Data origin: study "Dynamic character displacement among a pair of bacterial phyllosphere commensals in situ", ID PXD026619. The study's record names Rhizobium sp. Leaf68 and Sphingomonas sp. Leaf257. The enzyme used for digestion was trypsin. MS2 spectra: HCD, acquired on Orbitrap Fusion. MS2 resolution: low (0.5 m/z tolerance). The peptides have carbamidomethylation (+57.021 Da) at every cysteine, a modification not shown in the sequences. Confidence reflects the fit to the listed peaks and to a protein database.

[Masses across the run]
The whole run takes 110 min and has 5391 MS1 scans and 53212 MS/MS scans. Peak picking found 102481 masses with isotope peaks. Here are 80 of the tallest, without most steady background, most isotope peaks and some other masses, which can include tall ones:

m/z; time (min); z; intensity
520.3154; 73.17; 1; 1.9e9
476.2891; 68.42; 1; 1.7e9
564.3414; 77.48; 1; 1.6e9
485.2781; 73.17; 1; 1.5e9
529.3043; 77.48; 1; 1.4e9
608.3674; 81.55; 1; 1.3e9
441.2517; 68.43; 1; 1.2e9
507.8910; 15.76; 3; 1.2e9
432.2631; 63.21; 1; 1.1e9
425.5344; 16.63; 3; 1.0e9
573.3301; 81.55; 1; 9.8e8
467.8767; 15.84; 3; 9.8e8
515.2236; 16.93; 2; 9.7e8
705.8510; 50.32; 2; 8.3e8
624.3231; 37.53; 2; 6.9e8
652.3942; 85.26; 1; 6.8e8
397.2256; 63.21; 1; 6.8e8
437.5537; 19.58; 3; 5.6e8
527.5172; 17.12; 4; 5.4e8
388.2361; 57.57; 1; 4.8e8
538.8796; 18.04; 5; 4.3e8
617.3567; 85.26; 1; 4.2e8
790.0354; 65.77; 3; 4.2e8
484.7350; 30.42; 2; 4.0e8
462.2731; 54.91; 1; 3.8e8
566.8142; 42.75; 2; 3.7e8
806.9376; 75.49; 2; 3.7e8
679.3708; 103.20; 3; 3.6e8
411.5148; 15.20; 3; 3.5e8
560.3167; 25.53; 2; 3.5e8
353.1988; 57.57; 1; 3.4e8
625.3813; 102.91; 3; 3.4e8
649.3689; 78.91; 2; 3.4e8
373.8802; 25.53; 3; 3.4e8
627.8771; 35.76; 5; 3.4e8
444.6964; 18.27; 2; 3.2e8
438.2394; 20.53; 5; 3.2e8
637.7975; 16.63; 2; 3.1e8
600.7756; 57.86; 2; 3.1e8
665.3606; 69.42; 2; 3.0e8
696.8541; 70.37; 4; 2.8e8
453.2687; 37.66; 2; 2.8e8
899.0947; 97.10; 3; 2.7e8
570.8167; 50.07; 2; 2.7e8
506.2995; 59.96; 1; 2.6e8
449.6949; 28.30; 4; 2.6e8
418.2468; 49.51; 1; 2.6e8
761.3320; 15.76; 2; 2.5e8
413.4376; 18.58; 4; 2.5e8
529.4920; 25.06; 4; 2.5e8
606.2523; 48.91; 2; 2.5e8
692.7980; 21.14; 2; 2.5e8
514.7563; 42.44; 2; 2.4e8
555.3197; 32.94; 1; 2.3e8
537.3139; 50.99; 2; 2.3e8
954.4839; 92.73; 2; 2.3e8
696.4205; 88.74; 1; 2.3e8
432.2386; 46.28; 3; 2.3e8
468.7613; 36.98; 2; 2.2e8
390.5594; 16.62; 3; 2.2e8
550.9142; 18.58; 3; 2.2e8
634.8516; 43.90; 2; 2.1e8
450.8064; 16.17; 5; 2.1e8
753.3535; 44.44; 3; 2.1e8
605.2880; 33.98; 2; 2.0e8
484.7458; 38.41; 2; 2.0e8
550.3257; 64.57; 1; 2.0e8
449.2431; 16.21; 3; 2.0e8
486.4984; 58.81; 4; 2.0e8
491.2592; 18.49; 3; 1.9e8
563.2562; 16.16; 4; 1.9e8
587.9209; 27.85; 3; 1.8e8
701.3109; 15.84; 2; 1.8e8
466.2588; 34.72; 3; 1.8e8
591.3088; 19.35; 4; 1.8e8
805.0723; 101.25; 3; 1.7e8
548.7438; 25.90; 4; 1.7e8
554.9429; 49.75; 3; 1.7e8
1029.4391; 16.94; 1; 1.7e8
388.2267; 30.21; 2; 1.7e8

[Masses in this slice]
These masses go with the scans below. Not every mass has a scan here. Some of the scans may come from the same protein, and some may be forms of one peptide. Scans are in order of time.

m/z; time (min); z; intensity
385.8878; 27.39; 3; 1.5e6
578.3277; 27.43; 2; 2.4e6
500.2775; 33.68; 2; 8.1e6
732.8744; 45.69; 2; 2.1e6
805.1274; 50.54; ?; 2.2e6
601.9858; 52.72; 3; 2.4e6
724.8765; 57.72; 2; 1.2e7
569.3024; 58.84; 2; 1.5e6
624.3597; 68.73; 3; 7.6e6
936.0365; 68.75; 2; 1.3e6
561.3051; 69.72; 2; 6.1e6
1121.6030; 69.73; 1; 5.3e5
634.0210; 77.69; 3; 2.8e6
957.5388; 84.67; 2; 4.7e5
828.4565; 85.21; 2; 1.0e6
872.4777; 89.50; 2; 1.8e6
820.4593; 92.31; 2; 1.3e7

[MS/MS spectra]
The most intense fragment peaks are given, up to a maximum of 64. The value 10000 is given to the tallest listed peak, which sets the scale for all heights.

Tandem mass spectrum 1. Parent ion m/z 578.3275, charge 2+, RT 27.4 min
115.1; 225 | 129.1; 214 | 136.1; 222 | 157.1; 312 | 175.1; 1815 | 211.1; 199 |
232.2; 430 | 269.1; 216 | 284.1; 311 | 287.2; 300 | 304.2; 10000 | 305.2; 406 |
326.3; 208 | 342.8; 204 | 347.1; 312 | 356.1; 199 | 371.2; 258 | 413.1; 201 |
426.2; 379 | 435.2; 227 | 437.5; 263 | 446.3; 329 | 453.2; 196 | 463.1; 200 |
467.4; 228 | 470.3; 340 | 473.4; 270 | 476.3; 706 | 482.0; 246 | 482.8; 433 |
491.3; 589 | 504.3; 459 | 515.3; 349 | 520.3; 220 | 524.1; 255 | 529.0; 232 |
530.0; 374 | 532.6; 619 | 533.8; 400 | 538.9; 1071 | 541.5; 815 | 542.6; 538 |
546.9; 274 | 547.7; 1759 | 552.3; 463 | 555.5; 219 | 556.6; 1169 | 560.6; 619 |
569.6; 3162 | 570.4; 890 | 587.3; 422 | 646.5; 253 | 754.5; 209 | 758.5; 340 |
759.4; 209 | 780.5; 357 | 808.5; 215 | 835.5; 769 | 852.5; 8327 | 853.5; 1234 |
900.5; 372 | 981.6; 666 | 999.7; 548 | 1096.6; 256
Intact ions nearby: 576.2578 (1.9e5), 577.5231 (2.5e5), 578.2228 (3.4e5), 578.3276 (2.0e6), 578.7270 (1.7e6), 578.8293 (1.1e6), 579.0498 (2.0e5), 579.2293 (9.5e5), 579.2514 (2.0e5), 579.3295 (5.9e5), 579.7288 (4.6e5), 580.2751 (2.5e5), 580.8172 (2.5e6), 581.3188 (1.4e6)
Fragment ions: 175.1 is y1 +R, 304.2 is y2 +E, 587.3 is y5 +PAD, 900.5 is y8 +TIV, 999.7 is y9 +V, 470.3 is b4, 852.5 is b8, 157.1 is y1-H2O, 287.2 is y2-NH3, 552.3 is b5-NH3, 835.5 is b8-NH3, 129.1 is a1, 569.6 is precursor-H2O^2+, 853.5 is b8 isotope
Rank 1: RVTIVPADER (99%)

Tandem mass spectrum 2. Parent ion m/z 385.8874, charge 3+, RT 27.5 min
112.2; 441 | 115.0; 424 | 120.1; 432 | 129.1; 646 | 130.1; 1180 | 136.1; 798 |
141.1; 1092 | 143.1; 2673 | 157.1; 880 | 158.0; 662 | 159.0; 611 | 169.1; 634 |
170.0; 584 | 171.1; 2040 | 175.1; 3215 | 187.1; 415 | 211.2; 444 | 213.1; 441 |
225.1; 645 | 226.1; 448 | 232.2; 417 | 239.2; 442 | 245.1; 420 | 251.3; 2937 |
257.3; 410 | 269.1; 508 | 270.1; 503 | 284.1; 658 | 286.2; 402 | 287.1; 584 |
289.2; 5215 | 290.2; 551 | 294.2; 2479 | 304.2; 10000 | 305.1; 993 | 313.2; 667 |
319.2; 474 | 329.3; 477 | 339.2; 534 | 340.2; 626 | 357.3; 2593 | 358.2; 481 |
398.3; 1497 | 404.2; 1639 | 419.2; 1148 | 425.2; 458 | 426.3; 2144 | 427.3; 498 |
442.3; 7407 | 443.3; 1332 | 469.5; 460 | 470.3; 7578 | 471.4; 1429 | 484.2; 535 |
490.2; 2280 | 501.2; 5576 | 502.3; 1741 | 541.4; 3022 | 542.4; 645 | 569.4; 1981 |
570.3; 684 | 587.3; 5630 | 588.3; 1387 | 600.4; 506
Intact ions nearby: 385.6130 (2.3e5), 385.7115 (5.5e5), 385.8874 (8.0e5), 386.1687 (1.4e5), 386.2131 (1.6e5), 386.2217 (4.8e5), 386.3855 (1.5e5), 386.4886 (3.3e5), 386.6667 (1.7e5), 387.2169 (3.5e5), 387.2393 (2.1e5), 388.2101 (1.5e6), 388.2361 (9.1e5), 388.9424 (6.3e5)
The same neutral mass as scan 1, at another charge and at about the same time. Shared peaks include that scan's b4, y1, y2 and y5.
Fragment ions: 175.1 is y1 +R, 304.2 is y2 +E, 419.2 is y3 +D, 490.2 is y4 +A, 587.3 is y5 +P, 294.2 is y5^2+, 357.3 is b3 +RVT, 470.3 is b4 +I, 569.4 is b5 +V, 157.1 is y1-H2O, 287.1 is y2-NH3, 239.2 is b2-NH3, 339.2 is b3-H2O, 340.2 is b3-NH3, 329.3 is a3, 358.2 is b3 isotope, 471.4 is b4 isotope, 570.3 is b5 isotope, 588.3 is y5 isotope
Rank 1: RVTIVPADER (99%)

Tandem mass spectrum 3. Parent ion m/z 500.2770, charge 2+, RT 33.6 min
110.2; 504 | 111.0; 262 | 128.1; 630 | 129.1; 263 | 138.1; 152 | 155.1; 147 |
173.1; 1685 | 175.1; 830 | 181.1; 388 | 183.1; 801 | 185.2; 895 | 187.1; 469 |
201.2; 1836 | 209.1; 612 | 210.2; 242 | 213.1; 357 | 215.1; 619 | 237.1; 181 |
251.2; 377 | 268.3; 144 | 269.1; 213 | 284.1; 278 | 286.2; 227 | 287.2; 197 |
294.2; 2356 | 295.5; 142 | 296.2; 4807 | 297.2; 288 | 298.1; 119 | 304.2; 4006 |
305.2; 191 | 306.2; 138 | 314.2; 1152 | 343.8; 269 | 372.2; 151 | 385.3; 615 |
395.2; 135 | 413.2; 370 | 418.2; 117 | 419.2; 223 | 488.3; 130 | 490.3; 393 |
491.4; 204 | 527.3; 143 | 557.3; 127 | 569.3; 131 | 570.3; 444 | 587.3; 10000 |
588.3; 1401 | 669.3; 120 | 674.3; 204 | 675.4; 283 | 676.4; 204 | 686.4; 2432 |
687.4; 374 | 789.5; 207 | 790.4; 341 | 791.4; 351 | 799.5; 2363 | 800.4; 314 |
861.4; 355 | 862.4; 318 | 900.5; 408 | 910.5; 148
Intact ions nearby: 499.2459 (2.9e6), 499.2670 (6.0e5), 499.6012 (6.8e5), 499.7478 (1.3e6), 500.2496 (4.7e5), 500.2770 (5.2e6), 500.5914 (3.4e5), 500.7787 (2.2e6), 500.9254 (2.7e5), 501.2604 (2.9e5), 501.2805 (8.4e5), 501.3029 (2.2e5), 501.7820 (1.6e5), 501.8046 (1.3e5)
Against scan 2, this peptide measures about 156.10 Da lighter. Recurring here: that scan's y1, y2, y3, y4, y5 and y5^2+. Shifted by that mass: scan 2's b3 to 201.2 (b2 here), b4 to 314.2 (b3 here), b5 to 413.2 (b4 here).
Fragment ions: 175.1 is y1 +R, 304.2 is y2 +E, 419.2 is y3 +D, 490.3 is y4 +A, 587.3 is y5 +P, 294.2 is y5^2+, 686.4 is y6 +V, 343.8 is y6^2+, 799.5 is y7 +I, 900.5 is y8 +T, 201.2 is b2 +VT, 314.2 is b3 +I, 413.2 is b4 +V, 570.3 is y5-NH3, 183.1 is b2-H2O, 296.2 is b3-H2O, 173.1 is a2, 385.3 is a4, 588.3 is y5 isotope, 687.4 is y6 isotope, 800.4 is y7 isotope
Rank 1: VTIVPADER (99%)

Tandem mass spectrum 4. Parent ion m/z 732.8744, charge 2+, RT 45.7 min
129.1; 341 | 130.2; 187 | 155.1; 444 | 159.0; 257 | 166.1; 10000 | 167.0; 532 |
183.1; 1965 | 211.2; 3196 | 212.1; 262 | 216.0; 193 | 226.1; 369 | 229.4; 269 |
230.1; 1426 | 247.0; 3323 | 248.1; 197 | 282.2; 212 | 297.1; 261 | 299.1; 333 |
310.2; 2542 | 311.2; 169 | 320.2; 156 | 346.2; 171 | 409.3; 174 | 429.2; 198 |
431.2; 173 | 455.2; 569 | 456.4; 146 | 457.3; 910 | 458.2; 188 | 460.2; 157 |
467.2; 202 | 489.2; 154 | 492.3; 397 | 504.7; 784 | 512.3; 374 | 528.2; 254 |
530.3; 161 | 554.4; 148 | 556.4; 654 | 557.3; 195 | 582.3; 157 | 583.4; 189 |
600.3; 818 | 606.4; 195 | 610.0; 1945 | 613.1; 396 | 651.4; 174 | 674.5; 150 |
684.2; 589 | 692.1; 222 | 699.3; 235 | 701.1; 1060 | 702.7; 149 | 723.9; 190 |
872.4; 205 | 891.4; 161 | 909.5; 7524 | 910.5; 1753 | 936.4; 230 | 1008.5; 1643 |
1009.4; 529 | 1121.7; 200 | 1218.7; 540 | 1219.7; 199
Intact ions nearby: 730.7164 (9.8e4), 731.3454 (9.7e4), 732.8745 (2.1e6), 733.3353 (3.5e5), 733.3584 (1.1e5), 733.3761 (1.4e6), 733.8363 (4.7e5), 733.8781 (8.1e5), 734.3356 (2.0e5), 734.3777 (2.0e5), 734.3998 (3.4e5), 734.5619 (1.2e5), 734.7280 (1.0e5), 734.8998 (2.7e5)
Fragment ions: 310.2 is y2 +YK, 512.3 is y4 +SD, 684.2 is y6 +AT, 909.5 is y8 +PQ, 455.2 is y8^2+, 1008.5 is y9 +V, 504.7 is y9^2+, 1121.7 is y10 +I, 1218.7 is y11 +P, 610.0 is y11^2+, 247.0 is b2 +VM[+15.9949], 457.3 is b4 +PI, 556.4 is b5 +V, 129.1 is y1-H2O, 230.1 is b2-NH3, 936.4 is b9-NH3, 528.2 is a5, 458.2 is b4 isotope, 557.3 is b5 isotope, 910.5 is y8 isotope, 1009.4 is y9 isotope, 1219.7 is y11 isotope
Rank 1: VM[+15.9949]PIVPQATSDYK (99%)

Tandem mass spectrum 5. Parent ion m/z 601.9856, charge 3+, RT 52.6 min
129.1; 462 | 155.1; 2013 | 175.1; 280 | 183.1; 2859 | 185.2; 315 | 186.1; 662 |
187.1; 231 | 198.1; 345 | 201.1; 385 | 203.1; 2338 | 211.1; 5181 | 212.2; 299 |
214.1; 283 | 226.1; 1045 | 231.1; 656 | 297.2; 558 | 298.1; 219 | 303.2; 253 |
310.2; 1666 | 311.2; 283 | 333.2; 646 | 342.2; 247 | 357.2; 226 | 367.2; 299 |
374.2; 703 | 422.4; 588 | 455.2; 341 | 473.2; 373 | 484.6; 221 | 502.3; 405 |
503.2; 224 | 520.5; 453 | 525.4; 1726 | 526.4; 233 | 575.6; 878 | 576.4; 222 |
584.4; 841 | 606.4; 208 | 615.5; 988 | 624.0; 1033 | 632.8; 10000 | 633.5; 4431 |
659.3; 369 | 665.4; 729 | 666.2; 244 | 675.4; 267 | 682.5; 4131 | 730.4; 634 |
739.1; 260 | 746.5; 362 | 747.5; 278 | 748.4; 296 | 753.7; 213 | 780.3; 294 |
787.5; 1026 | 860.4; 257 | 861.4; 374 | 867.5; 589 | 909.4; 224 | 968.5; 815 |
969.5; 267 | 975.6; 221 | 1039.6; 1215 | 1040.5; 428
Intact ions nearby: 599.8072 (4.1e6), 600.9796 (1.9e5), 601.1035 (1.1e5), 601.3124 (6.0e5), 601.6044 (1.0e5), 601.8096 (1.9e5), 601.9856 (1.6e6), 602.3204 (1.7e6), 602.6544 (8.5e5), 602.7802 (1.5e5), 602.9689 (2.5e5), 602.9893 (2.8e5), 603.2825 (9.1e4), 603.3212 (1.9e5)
Fragment ions: 175.1 is y1 +R, 303.2 is y3 +AG, 374.2 is y4 +A, 502.3 is y5 +K, 665.4 is y6 +Y, 333.2 is y6^2+, 867.5 is y8 +SD, 968.5 is y9 +T, 1039.6 is y10 +A, 520.5 is y10^2+, 584.4 is y11^2+ +Q, 632.8 is y12^2+ +P, 682.5 is y13^2+ +V, 739.1 is y14^2+ +I, 525.4 is y15^3+ +P, 231.1 is b2 +VM, 357.2 is y4-NH3, 575.6 is y11-H2O^2+, 624.0 is y12-H2O^2+, 310.2 is b3-H2O, 748.4 is b7-NH3, 203.1 is a2, 666.2 is y6 isotope, 969.5 is y9 isotope, 1040.5 is y10 isotope
Rank 1: VMPIVPQATSDYKAAGR (99%)

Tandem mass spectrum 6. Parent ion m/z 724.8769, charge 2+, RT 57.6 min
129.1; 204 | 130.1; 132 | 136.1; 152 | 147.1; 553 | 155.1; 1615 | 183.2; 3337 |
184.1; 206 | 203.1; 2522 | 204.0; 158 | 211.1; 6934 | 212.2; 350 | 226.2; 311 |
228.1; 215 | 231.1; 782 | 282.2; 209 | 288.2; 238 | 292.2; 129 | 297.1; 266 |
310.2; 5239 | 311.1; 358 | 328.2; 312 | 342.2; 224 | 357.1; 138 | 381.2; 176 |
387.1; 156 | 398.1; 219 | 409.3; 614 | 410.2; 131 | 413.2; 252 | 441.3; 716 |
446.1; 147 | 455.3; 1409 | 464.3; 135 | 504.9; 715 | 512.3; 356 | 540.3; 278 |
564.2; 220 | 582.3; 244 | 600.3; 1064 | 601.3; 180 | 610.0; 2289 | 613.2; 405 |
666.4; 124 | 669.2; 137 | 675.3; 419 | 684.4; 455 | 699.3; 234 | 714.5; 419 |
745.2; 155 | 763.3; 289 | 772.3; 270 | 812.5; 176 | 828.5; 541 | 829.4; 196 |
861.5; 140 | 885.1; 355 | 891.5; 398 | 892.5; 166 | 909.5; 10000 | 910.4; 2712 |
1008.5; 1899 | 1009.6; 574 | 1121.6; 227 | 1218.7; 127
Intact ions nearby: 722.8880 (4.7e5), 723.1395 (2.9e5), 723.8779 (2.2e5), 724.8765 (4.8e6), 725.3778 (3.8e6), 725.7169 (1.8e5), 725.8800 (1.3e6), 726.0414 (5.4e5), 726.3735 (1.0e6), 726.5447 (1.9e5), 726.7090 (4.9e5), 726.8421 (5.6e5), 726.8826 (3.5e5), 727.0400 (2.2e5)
Compared with scan 4, the neutral mass is about 16.00 Da lighter. Shared peaks include that scan's y2, y4, y6, y8, y8^2+, y9, y9^2+ and y11^2+. Shifted by that mass: that scan's b2 to 231.1, b4 to 441.3, b5 to 540.3.
Fragment ions: 147.1 is y1 +K, 310.2 is y2 +Y, 512.3 is y4 +SD, 613.2 is y5 +T, 684.4 is y6 +A, 909.5 is y8 +PQ, 455.3 is y8^2+, 1008.5 is y9 +V, 504.9 is y9^2+, 610.0 is y11^2+ +PI, 675.3 is y12^2+ +M, 231.1 is b2 +VM, 328.2 is b3 +P, 441.3 is b4 +I, 540.3 is b5 +V, 129.1 is y1-H2O, 292.2 is y2-H2O, 891.5 is y8-H2O, 203.1 is a2, 413.2 is a4, 136.1 is imm Y, 910.4 is y8 isotope, 1009.6 is y9 isotope
Rank 1: VMPIVPQATSDYK (99%)

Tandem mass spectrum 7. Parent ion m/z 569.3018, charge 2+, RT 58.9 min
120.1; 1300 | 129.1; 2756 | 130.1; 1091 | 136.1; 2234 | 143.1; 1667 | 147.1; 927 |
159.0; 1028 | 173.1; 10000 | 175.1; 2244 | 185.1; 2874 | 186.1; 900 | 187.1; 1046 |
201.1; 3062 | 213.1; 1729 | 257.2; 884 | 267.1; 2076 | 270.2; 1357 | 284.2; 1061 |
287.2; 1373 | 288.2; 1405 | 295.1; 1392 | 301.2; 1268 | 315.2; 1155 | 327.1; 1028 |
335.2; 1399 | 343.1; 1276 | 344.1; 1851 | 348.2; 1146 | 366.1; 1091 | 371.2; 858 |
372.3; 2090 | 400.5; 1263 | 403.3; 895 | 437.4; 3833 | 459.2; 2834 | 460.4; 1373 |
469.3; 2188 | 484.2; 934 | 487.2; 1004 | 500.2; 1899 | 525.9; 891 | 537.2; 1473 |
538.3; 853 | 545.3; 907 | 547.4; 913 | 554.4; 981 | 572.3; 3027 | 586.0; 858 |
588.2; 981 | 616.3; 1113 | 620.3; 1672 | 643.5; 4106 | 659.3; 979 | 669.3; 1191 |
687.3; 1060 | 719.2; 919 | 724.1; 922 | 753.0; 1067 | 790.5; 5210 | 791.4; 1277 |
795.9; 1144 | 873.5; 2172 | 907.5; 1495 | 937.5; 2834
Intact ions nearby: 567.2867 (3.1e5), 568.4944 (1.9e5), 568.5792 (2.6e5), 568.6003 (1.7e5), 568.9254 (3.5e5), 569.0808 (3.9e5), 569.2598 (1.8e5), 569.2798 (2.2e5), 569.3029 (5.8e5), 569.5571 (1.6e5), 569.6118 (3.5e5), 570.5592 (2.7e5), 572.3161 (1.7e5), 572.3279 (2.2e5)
Fragment ions: 147.1 is y1 +K, 315.2 is y3 +PA, 372.3 is y4 +G, 459.2 is y5 +S, 572.3 is y6 +I, 643.5 is y7 +A, 790.5 is y8 +F, 937.5 is y9 +M[+15.9949], 469.3 is y9^2+, 525.9 is y10^2+ +I, 201.1 is b2 +SI, 348.2 is b3 +M[+15.9949], 129.1 is y1-H2O, 173.1 is a2, 120.1 is imm F, 791.4 is y8 isotope
Rank 1: SIM[+15.9949]FAISGPAK (99%)

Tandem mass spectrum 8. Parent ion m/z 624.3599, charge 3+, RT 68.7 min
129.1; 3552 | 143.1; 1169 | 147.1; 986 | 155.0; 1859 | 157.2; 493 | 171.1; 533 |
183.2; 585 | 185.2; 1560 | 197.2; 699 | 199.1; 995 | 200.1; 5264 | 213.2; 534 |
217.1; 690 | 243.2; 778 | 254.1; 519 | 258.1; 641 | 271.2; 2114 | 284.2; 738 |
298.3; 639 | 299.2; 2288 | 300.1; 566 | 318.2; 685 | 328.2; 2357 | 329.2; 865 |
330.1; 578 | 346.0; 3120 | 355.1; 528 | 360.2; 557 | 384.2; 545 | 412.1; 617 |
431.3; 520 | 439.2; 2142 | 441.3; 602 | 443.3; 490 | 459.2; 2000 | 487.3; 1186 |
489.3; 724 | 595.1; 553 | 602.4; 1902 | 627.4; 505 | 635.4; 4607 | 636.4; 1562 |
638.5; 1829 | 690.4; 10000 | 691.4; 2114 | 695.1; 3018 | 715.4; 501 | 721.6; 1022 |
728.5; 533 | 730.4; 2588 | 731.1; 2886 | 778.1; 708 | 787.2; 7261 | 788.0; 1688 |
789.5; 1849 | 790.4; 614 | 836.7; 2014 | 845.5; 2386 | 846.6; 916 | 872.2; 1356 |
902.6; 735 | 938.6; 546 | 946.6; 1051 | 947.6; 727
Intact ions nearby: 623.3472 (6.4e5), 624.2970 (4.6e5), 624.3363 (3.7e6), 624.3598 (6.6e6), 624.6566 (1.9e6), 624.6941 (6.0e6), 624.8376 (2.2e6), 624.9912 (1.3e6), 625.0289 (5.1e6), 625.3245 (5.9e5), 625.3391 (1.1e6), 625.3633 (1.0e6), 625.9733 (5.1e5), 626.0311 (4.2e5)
Fragment ions: 147.1 is y1 +K, 439.2 is y3 +YE, 635.4 is y5 +PV, 318.2 is y5^2+, 845.5 is y7 +PI, 946.6 is y8 +T, 595.1 is y11^2+ +GGK, 638.5 is y12^2+ +S, 695.1 is y13^2+ +L, 487.3 is y14^3+ +A, 787.2 is y15^2+ +I, 836.7 is y16^2+ +V, 872.2 is y17^2+ +A, 129.1 is b2 +GA, 200.1 is b3 +A, 299.2 is b4 +V, 258.1 is y2-H2O, 721.6 is y14-H2O^2+, 789.5 is b17-H2O^2+, 271.2 is a4, 730.4 is y14^2+ or y6-H2O, 636.4 is y5 isotope, 846.6 is y7 isotope, 947.6 is y8 isotope
Rank 1: GAAVIALSGGKTPIPVYEK (99%)

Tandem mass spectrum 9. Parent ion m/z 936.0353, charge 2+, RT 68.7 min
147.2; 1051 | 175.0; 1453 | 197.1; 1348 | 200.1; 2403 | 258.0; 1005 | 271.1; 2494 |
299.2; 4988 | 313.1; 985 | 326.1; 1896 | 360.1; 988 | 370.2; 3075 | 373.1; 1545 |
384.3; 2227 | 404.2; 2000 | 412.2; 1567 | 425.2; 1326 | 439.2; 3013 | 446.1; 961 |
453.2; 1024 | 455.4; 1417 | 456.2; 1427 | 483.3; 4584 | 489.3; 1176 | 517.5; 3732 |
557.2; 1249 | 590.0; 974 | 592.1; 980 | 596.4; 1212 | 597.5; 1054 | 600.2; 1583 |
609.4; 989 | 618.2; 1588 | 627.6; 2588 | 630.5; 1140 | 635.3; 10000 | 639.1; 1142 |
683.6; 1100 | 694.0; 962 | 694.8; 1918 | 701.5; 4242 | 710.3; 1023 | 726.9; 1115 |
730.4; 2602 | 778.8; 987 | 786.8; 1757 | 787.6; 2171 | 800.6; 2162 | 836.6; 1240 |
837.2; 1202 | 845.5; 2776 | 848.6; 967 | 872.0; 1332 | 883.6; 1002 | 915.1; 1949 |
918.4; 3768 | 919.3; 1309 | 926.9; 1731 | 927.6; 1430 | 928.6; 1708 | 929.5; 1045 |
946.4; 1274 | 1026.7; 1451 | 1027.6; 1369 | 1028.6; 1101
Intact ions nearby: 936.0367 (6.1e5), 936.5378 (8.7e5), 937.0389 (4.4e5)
Same neutral mass as scan 8, at another charge and at about the same time. Shared peaks include that scan's b4, y1, y3, y5, y7, y8, y16^2+ and y17^2+.
Fragment ions: 147.2 is y1 +K, 439.2 is y3 +YE, 635.3 is y5 +PV, 845.5 is y7 +PI, 946.4 is y8 +T, 836.6 is y16^2+, 872.0 is y17^2+ +A, 200.1 is b3 +GAA, 299.2 is b4 +V, 412.2 is b5 +I, 483.3 is b6 +A, 596.4 is b7 +L, 1026.7 is b12, 928.6 is y8-H2O, 384.3 is a5, 455.4 is a6, 730.4 is y6-H2O or y14^2+
Rank 1: GAAVIALSGGKTPIPVYEK (99%)

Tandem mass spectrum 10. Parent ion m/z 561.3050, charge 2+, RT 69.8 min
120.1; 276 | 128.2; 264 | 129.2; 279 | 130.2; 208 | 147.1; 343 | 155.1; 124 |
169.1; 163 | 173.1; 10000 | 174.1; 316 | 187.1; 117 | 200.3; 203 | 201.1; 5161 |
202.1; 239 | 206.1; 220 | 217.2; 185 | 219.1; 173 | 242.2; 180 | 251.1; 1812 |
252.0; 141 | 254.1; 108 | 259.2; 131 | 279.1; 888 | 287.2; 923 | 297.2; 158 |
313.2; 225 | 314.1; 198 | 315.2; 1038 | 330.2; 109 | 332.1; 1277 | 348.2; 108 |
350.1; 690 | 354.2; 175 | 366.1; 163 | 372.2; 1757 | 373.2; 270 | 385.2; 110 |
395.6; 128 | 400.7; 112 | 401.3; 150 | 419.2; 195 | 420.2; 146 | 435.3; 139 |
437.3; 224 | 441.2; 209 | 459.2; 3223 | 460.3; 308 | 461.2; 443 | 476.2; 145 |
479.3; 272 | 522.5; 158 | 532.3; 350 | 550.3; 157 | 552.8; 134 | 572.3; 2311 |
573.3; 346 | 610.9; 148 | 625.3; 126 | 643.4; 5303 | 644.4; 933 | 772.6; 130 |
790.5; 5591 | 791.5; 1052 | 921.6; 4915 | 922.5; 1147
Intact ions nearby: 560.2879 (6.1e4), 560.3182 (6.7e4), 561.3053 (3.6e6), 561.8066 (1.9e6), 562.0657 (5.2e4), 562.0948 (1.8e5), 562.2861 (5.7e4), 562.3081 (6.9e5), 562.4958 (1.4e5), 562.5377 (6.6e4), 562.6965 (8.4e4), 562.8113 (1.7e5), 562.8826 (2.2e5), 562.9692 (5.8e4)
Compared with scan 7, the neutral mass is about 15.99 Da lighter. The peaks in common include scan 7's b2, y1, y3, y4, y5, y6, y7 and y8. Moved by the same mass: scan 7's b3 to 332.1, y9 to 921.6.
Fragment ions: 147.1 is y1 +K, 315.2 is y3 +PA, 372.2 is y4 +G, 459.2 is y5 +S, 572.3 is y6 +I, 643.4 is y7 +A, 790.5 is y8 +F, 921.6 is y9 +M, 201.1 is b2 +SI, 332.1 is b3 +M, 479.3 is b4 +F, 129.2 is y1-H2O, 200.3 is y2-H2O, 441.2 is y5-H2O, 313.2 is y7-H2O^2+, 461.2 is b4-H2O, 532.3 is b5-H2O, 173.1 is a2, 120.1 is imm F, 373.2 is y4 isotope, 460.3 is y5 isotope, 573.3 is y6 isotope, 644.4 is y7 isotope, 791.5 is y8 isotope, 922.5 is y9 isotope
Rank 1: SIMFAISGPAK (99%)

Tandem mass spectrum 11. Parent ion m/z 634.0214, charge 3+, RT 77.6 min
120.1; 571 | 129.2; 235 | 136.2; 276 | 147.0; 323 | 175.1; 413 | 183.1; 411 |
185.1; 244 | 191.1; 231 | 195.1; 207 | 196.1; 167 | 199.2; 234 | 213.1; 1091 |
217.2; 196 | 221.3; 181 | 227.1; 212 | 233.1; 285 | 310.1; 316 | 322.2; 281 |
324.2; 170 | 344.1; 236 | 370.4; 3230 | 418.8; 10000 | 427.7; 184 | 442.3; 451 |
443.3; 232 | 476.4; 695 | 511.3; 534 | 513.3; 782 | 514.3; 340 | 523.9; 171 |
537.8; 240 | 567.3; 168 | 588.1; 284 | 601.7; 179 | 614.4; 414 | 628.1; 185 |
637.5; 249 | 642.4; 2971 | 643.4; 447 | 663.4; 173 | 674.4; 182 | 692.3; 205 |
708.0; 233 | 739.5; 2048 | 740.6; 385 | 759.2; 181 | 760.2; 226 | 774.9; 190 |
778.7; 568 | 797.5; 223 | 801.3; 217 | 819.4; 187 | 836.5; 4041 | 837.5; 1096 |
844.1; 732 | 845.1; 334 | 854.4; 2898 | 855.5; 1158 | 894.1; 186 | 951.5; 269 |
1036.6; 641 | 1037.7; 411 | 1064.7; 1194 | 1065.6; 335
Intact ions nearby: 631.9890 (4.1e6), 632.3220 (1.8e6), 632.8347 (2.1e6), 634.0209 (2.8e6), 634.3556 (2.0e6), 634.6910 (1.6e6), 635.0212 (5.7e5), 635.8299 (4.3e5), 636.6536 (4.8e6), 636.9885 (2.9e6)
Fragment ions: 175.1 is y1 +R, 442.3 is y4 +PVA, 513.3 is y5 +A, 836.5 is y8 +PPE, 418.8 is y8^2+, 511.3 is b5, 854.4 is b8 +MPD, 951.5 is b9 +P, 476.4 is b9^2+, 1064.7 is b10 +L, 129.2 is a1, 614.4 is a6, 370.4 is b7^2+ or y7^2+, 642.4 is y6 or b6, 739.5 is y7 or b7, 514.3 is y5 isotope, 837.5 is y8 isotope, 855.5 is b8 isotope, 1065.6 is b10 isotope
Rank 1: RALGLMPDPLPPEAPVAR (99%)

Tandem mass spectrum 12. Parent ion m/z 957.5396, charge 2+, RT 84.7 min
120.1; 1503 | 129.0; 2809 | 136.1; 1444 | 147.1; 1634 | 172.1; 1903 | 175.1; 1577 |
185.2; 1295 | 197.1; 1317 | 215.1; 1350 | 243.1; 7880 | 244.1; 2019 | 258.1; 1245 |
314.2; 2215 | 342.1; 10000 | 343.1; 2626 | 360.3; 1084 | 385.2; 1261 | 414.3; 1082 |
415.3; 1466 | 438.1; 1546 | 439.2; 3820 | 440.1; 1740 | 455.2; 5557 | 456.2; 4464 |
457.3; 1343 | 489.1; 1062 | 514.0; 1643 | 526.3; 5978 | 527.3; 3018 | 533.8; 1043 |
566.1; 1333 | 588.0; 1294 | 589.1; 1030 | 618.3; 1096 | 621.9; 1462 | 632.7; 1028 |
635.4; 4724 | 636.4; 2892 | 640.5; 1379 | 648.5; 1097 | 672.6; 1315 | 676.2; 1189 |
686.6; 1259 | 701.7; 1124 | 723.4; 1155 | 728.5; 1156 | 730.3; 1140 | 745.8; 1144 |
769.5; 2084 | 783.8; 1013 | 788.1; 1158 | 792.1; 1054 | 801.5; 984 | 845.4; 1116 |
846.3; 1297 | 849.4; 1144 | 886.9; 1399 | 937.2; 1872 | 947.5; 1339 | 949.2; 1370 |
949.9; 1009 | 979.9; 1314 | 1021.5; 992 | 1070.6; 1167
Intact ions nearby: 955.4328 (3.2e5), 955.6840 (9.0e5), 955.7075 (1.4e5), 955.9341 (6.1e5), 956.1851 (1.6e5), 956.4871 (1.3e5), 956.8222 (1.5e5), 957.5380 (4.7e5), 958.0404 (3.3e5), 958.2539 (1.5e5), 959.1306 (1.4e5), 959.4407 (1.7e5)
Relative to scan 8, the neutral mass is about 43.01 Da heavier. The peaks in common include scan 8's y1, y3, y5 and y7. Shifted by that mass: scan 8's b2 to 172.1, b3 to 243.1, b4 to 342.1.
Fragment ions: 147.1 is y1 +K, 439.2 is y3 +YE, 635.4 is y5 +PV, 845.4 is y7 +PI, 172.1 is b2 +[+43.0058]-GA, 243.1 is b3 +A, 342.1 is b4 +V, 455.2 is b5 +I, 526.3 is b6 +A, 258.1 is y2-H2O, 618.3 is y5-NH3, 215.1 is a3, 314.2 is a4, 136.1 is imm Y
Rank 1: [+43.0058]-GAAVIALSGGKTPIPVYEK (90%)

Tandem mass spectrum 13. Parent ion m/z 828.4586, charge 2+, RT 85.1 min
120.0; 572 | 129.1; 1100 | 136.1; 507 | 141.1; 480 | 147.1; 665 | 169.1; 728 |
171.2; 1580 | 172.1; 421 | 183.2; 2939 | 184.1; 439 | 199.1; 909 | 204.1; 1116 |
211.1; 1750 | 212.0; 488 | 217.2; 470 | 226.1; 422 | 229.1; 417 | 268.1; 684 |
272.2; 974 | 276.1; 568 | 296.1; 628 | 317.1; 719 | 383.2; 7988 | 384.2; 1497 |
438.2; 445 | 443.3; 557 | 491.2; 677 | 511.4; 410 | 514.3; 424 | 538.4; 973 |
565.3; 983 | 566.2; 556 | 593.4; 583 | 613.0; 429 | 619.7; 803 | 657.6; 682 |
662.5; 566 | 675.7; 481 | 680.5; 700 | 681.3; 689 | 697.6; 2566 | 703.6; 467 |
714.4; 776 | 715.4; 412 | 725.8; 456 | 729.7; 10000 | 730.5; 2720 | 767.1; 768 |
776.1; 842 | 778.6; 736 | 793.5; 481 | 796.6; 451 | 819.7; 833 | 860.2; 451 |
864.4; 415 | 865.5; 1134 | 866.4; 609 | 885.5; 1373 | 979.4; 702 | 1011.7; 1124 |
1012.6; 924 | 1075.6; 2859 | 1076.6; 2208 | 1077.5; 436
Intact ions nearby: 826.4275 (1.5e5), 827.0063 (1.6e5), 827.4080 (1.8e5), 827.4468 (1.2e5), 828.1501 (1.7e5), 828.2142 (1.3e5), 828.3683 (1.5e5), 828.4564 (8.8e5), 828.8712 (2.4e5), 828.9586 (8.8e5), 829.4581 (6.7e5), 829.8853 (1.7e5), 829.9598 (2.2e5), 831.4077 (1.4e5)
Fragment ions: 147.1 is y1 +K, 204.1 is y2 +G, 317.1 is y3 +I, 565.3 is y5 +TM[+15.9949], 865.5 is y8 +SNV, 1075.6 is y10 +PL, 538.4 is y10^2+, 729.7 is y14^2+, 199.1 is b2 +VV, 296.1 is b3 +P, 129.1 is y1-H2O, 171.2 is a2, 268.1 is a3, 819.7 is precursor-H2O^2+, 866.4 is y8 isotope, 1076.6 is y10 isotope
Rank 1: VVPLGDPLSNVTM[+15.9949]IGK (80%)

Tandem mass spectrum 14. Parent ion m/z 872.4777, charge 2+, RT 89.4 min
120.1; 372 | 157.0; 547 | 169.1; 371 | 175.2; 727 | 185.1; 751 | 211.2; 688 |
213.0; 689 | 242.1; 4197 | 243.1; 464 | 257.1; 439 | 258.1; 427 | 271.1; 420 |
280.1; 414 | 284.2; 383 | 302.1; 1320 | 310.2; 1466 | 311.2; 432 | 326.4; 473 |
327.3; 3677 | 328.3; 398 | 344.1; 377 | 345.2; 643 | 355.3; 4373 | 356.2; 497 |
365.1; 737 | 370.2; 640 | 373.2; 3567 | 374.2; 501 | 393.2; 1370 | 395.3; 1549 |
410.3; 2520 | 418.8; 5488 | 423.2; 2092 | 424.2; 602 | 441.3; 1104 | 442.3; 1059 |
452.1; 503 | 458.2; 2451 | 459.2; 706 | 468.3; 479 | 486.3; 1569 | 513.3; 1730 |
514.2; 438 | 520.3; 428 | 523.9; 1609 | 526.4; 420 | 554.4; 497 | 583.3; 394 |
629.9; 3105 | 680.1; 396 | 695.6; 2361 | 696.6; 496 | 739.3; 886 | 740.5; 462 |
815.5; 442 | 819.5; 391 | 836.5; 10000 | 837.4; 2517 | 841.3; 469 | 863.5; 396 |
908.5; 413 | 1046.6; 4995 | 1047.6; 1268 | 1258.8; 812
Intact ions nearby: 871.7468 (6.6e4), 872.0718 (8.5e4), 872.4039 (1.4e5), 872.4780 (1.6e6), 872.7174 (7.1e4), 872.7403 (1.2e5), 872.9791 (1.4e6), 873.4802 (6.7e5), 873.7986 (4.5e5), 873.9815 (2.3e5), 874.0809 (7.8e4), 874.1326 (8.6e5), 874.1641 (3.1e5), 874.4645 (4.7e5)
Against scan 11, the neutral mass is about 156.10 Da lighter. Recurring here: that scan's y1, y4, y5, y8 and y8^2+. Shifted by that mass: that scan's b5 to 355.3 (b4 here), b10 to 908.5 (b9 here).
Fragment ions: 175.2 is y1 +R, 345.2 is y3 +VA, 442.3 is y4 +P, 513.3 is y5 +A, 739.3 is y7 +PE, 836.5 is y8 +P, 418.8 is y8^2+, 1046.6 is y10 +PL, 523.9 is y10^2+, 1258.8 is y12 +PD, 629.9 is y12^2+, 695.6 is y13^2+ +M, 185.1 is b2 +AL, 242.1 is b3 +G, 355.3 is b4 +L, 486.3 is b5 +M, 583.3 is b6 +P, 908.5 is b9 +DPL, 819.5 is y8-NH3, 468.3 is b5-H2O, 458.2 is a5, 327.3 is y3-H2O or a4, 863.5 is precursor-H2O^2+, 356.2 is b4 isotope, 514.2 is y5 isotope, 740.5 is y7 isotope, 837.4 is y8 isotope, 1047.6 is y10 isotope
Rank 1: ALGLMPDPLPPEAPVAR (99%)

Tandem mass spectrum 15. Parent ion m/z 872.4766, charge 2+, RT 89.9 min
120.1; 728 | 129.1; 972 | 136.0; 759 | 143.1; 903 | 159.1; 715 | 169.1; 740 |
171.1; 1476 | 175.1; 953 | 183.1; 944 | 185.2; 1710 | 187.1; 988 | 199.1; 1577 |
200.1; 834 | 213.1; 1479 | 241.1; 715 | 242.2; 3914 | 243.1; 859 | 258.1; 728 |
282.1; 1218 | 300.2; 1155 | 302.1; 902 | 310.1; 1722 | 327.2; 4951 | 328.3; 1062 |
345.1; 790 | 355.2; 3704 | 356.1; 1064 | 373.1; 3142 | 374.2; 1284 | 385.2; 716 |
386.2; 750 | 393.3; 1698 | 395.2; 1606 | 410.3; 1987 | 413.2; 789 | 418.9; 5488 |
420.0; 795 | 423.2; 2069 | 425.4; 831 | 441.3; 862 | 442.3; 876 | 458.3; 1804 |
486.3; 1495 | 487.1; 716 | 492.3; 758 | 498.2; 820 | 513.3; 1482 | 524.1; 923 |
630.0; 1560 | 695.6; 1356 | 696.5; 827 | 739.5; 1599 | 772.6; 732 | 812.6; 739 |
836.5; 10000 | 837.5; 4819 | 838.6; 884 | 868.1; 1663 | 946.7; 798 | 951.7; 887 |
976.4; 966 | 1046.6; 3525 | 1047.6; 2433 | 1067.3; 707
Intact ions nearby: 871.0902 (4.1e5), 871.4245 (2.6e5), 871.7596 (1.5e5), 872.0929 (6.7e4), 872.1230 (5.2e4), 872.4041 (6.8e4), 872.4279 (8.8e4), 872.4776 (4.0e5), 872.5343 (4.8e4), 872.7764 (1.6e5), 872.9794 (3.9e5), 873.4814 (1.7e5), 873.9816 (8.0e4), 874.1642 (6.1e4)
The same precursor as scan 14 and at about the same time. The peaks in common include that scan's y5, y7, y8, y8^2+, y10, y10^2+, y12^2+ and y13^2+.
Fragment ions: 175.1 is y1 +R, 345.1 is y3 +VA, 442.3 is y4 +P, 513.3 is y5 +A, 739.5 is y7 +PE, 836.5 is y8 +P, 418.9 is y8^2+, 1046.6 is y10 +PL, 524.1 is y10^2+, 630.0 is y12^2+ +PD, 695.6 is y13^2+ +M, 185.2 is b2 +AL, 242.2 is b3 +G, 355.2 is b4 +L, 486.3 is b5 +M, 458.3 is a5, 327.2 is y3-H2O or a4, 356.1 is b4 isotope, 837.5 is y8 isotope, 1047.6 is y10 isotope
Rank 1: ALGLMPDPLPPEAPVAR (99%)

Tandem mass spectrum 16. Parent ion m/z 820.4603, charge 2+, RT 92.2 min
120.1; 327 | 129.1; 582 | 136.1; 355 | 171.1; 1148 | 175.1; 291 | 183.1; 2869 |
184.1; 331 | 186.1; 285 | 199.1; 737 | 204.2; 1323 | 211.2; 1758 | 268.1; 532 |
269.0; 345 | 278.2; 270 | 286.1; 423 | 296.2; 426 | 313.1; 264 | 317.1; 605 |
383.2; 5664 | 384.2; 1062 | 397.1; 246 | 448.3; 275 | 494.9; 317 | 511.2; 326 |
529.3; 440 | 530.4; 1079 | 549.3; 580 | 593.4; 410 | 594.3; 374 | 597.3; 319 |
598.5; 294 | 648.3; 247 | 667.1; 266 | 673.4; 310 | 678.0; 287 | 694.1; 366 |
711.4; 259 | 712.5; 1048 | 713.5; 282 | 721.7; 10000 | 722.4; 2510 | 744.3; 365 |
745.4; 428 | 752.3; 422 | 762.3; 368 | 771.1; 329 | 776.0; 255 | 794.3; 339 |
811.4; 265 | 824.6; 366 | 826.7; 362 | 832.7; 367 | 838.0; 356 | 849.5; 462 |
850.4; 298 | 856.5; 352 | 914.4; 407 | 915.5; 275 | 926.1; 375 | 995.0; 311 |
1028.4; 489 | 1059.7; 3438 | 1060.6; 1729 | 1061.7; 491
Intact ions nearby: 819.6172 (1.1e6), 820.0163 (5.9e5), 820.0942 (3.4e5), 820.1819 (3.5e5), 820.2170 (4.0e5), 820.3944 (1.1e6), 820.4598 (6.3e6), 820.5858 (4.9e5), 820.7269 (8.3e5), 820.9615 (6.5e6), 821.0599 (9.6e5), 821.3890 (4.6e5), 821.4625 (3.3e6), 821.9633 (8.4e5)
Fragment ions: 204.2 is y2 +GK, 317.1 is y3 +I, 549.3 is y5 +TM, 648.3 is y6 +V, 762.3 is y7 +N, 849.5 is y8 +S, 1059.7 is y10 +PL, 530.4 is y10^2+, 721.7 is y14^2+, 199.1 is b2 +VV, 296.2 is b3 +P, 129.1 is y1-H2O, 186.1 is y2-H2O, 745.4 is y7-NH3, 712.5 is y14-H2O^2+, 278.2 is b3-H2O, 171.1 is a2, 850.4 is y8 isotope, 1060.6 is y10 isotope
Rank 1: VVPLGDPLSNVTMIGK (99%)

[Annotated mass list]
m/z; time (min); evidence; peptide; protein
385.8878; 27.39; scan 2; RVTIVPADER; pgl
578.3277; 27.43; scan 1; RVTIVPADER; pgl
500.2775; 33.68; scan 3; VTIVPADER; pgl
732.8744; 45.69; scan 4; VM[+15.9949]PIVPQATSDYK; pgl
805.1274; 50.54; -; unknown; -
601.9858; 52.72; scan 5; VMPIVPQATSDYKAAGR; pgl
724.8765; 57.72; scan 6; VMPIVPQATSDYK; pgl
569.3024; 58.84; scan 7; SIM[+15.9949]FAISGPAK; pgl
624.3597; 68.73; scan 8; GAAVIALSGGKTPIPVYEK; pgl
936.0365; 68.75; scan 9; GAAVIALSGGKTPIPVYEK; pgl
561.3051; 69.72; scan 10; SIMFAISGPAK; pgl
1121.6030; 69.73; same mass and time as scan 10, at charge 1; SIMFAISGPAK; pgl
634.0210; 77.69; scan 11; RALGLMPDPLPPEAPVAR; pgl
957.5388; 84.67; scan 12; [+43.0058]-GAAVIALSGGKTPIPVYEK; pgl
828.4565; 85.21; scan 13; VVPLGDPLSNVTM[+15.9949]IGK (uncertain); pgl, if the peptide is right
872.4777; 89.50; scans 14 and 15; ALGLMPDPLPPEAPVAR; pgl
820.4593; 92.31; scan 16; VVPLGDPLSNVTMIGK; pgl

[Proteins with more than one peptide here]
- Scans 1, 2, 3, 4, 5, 6, 7, 8, 9, 10, 11, 12, 14, 15 and 16: 9 peptides of 6-phosphogluconolactonase (pgl, A0ABU5LP17, Sphingomonas sanguinis). These scans cover residues 36-54, 64-89, 98-114, 160-177 and 190-200 of its 236 residues. Scan 13 may belong here too.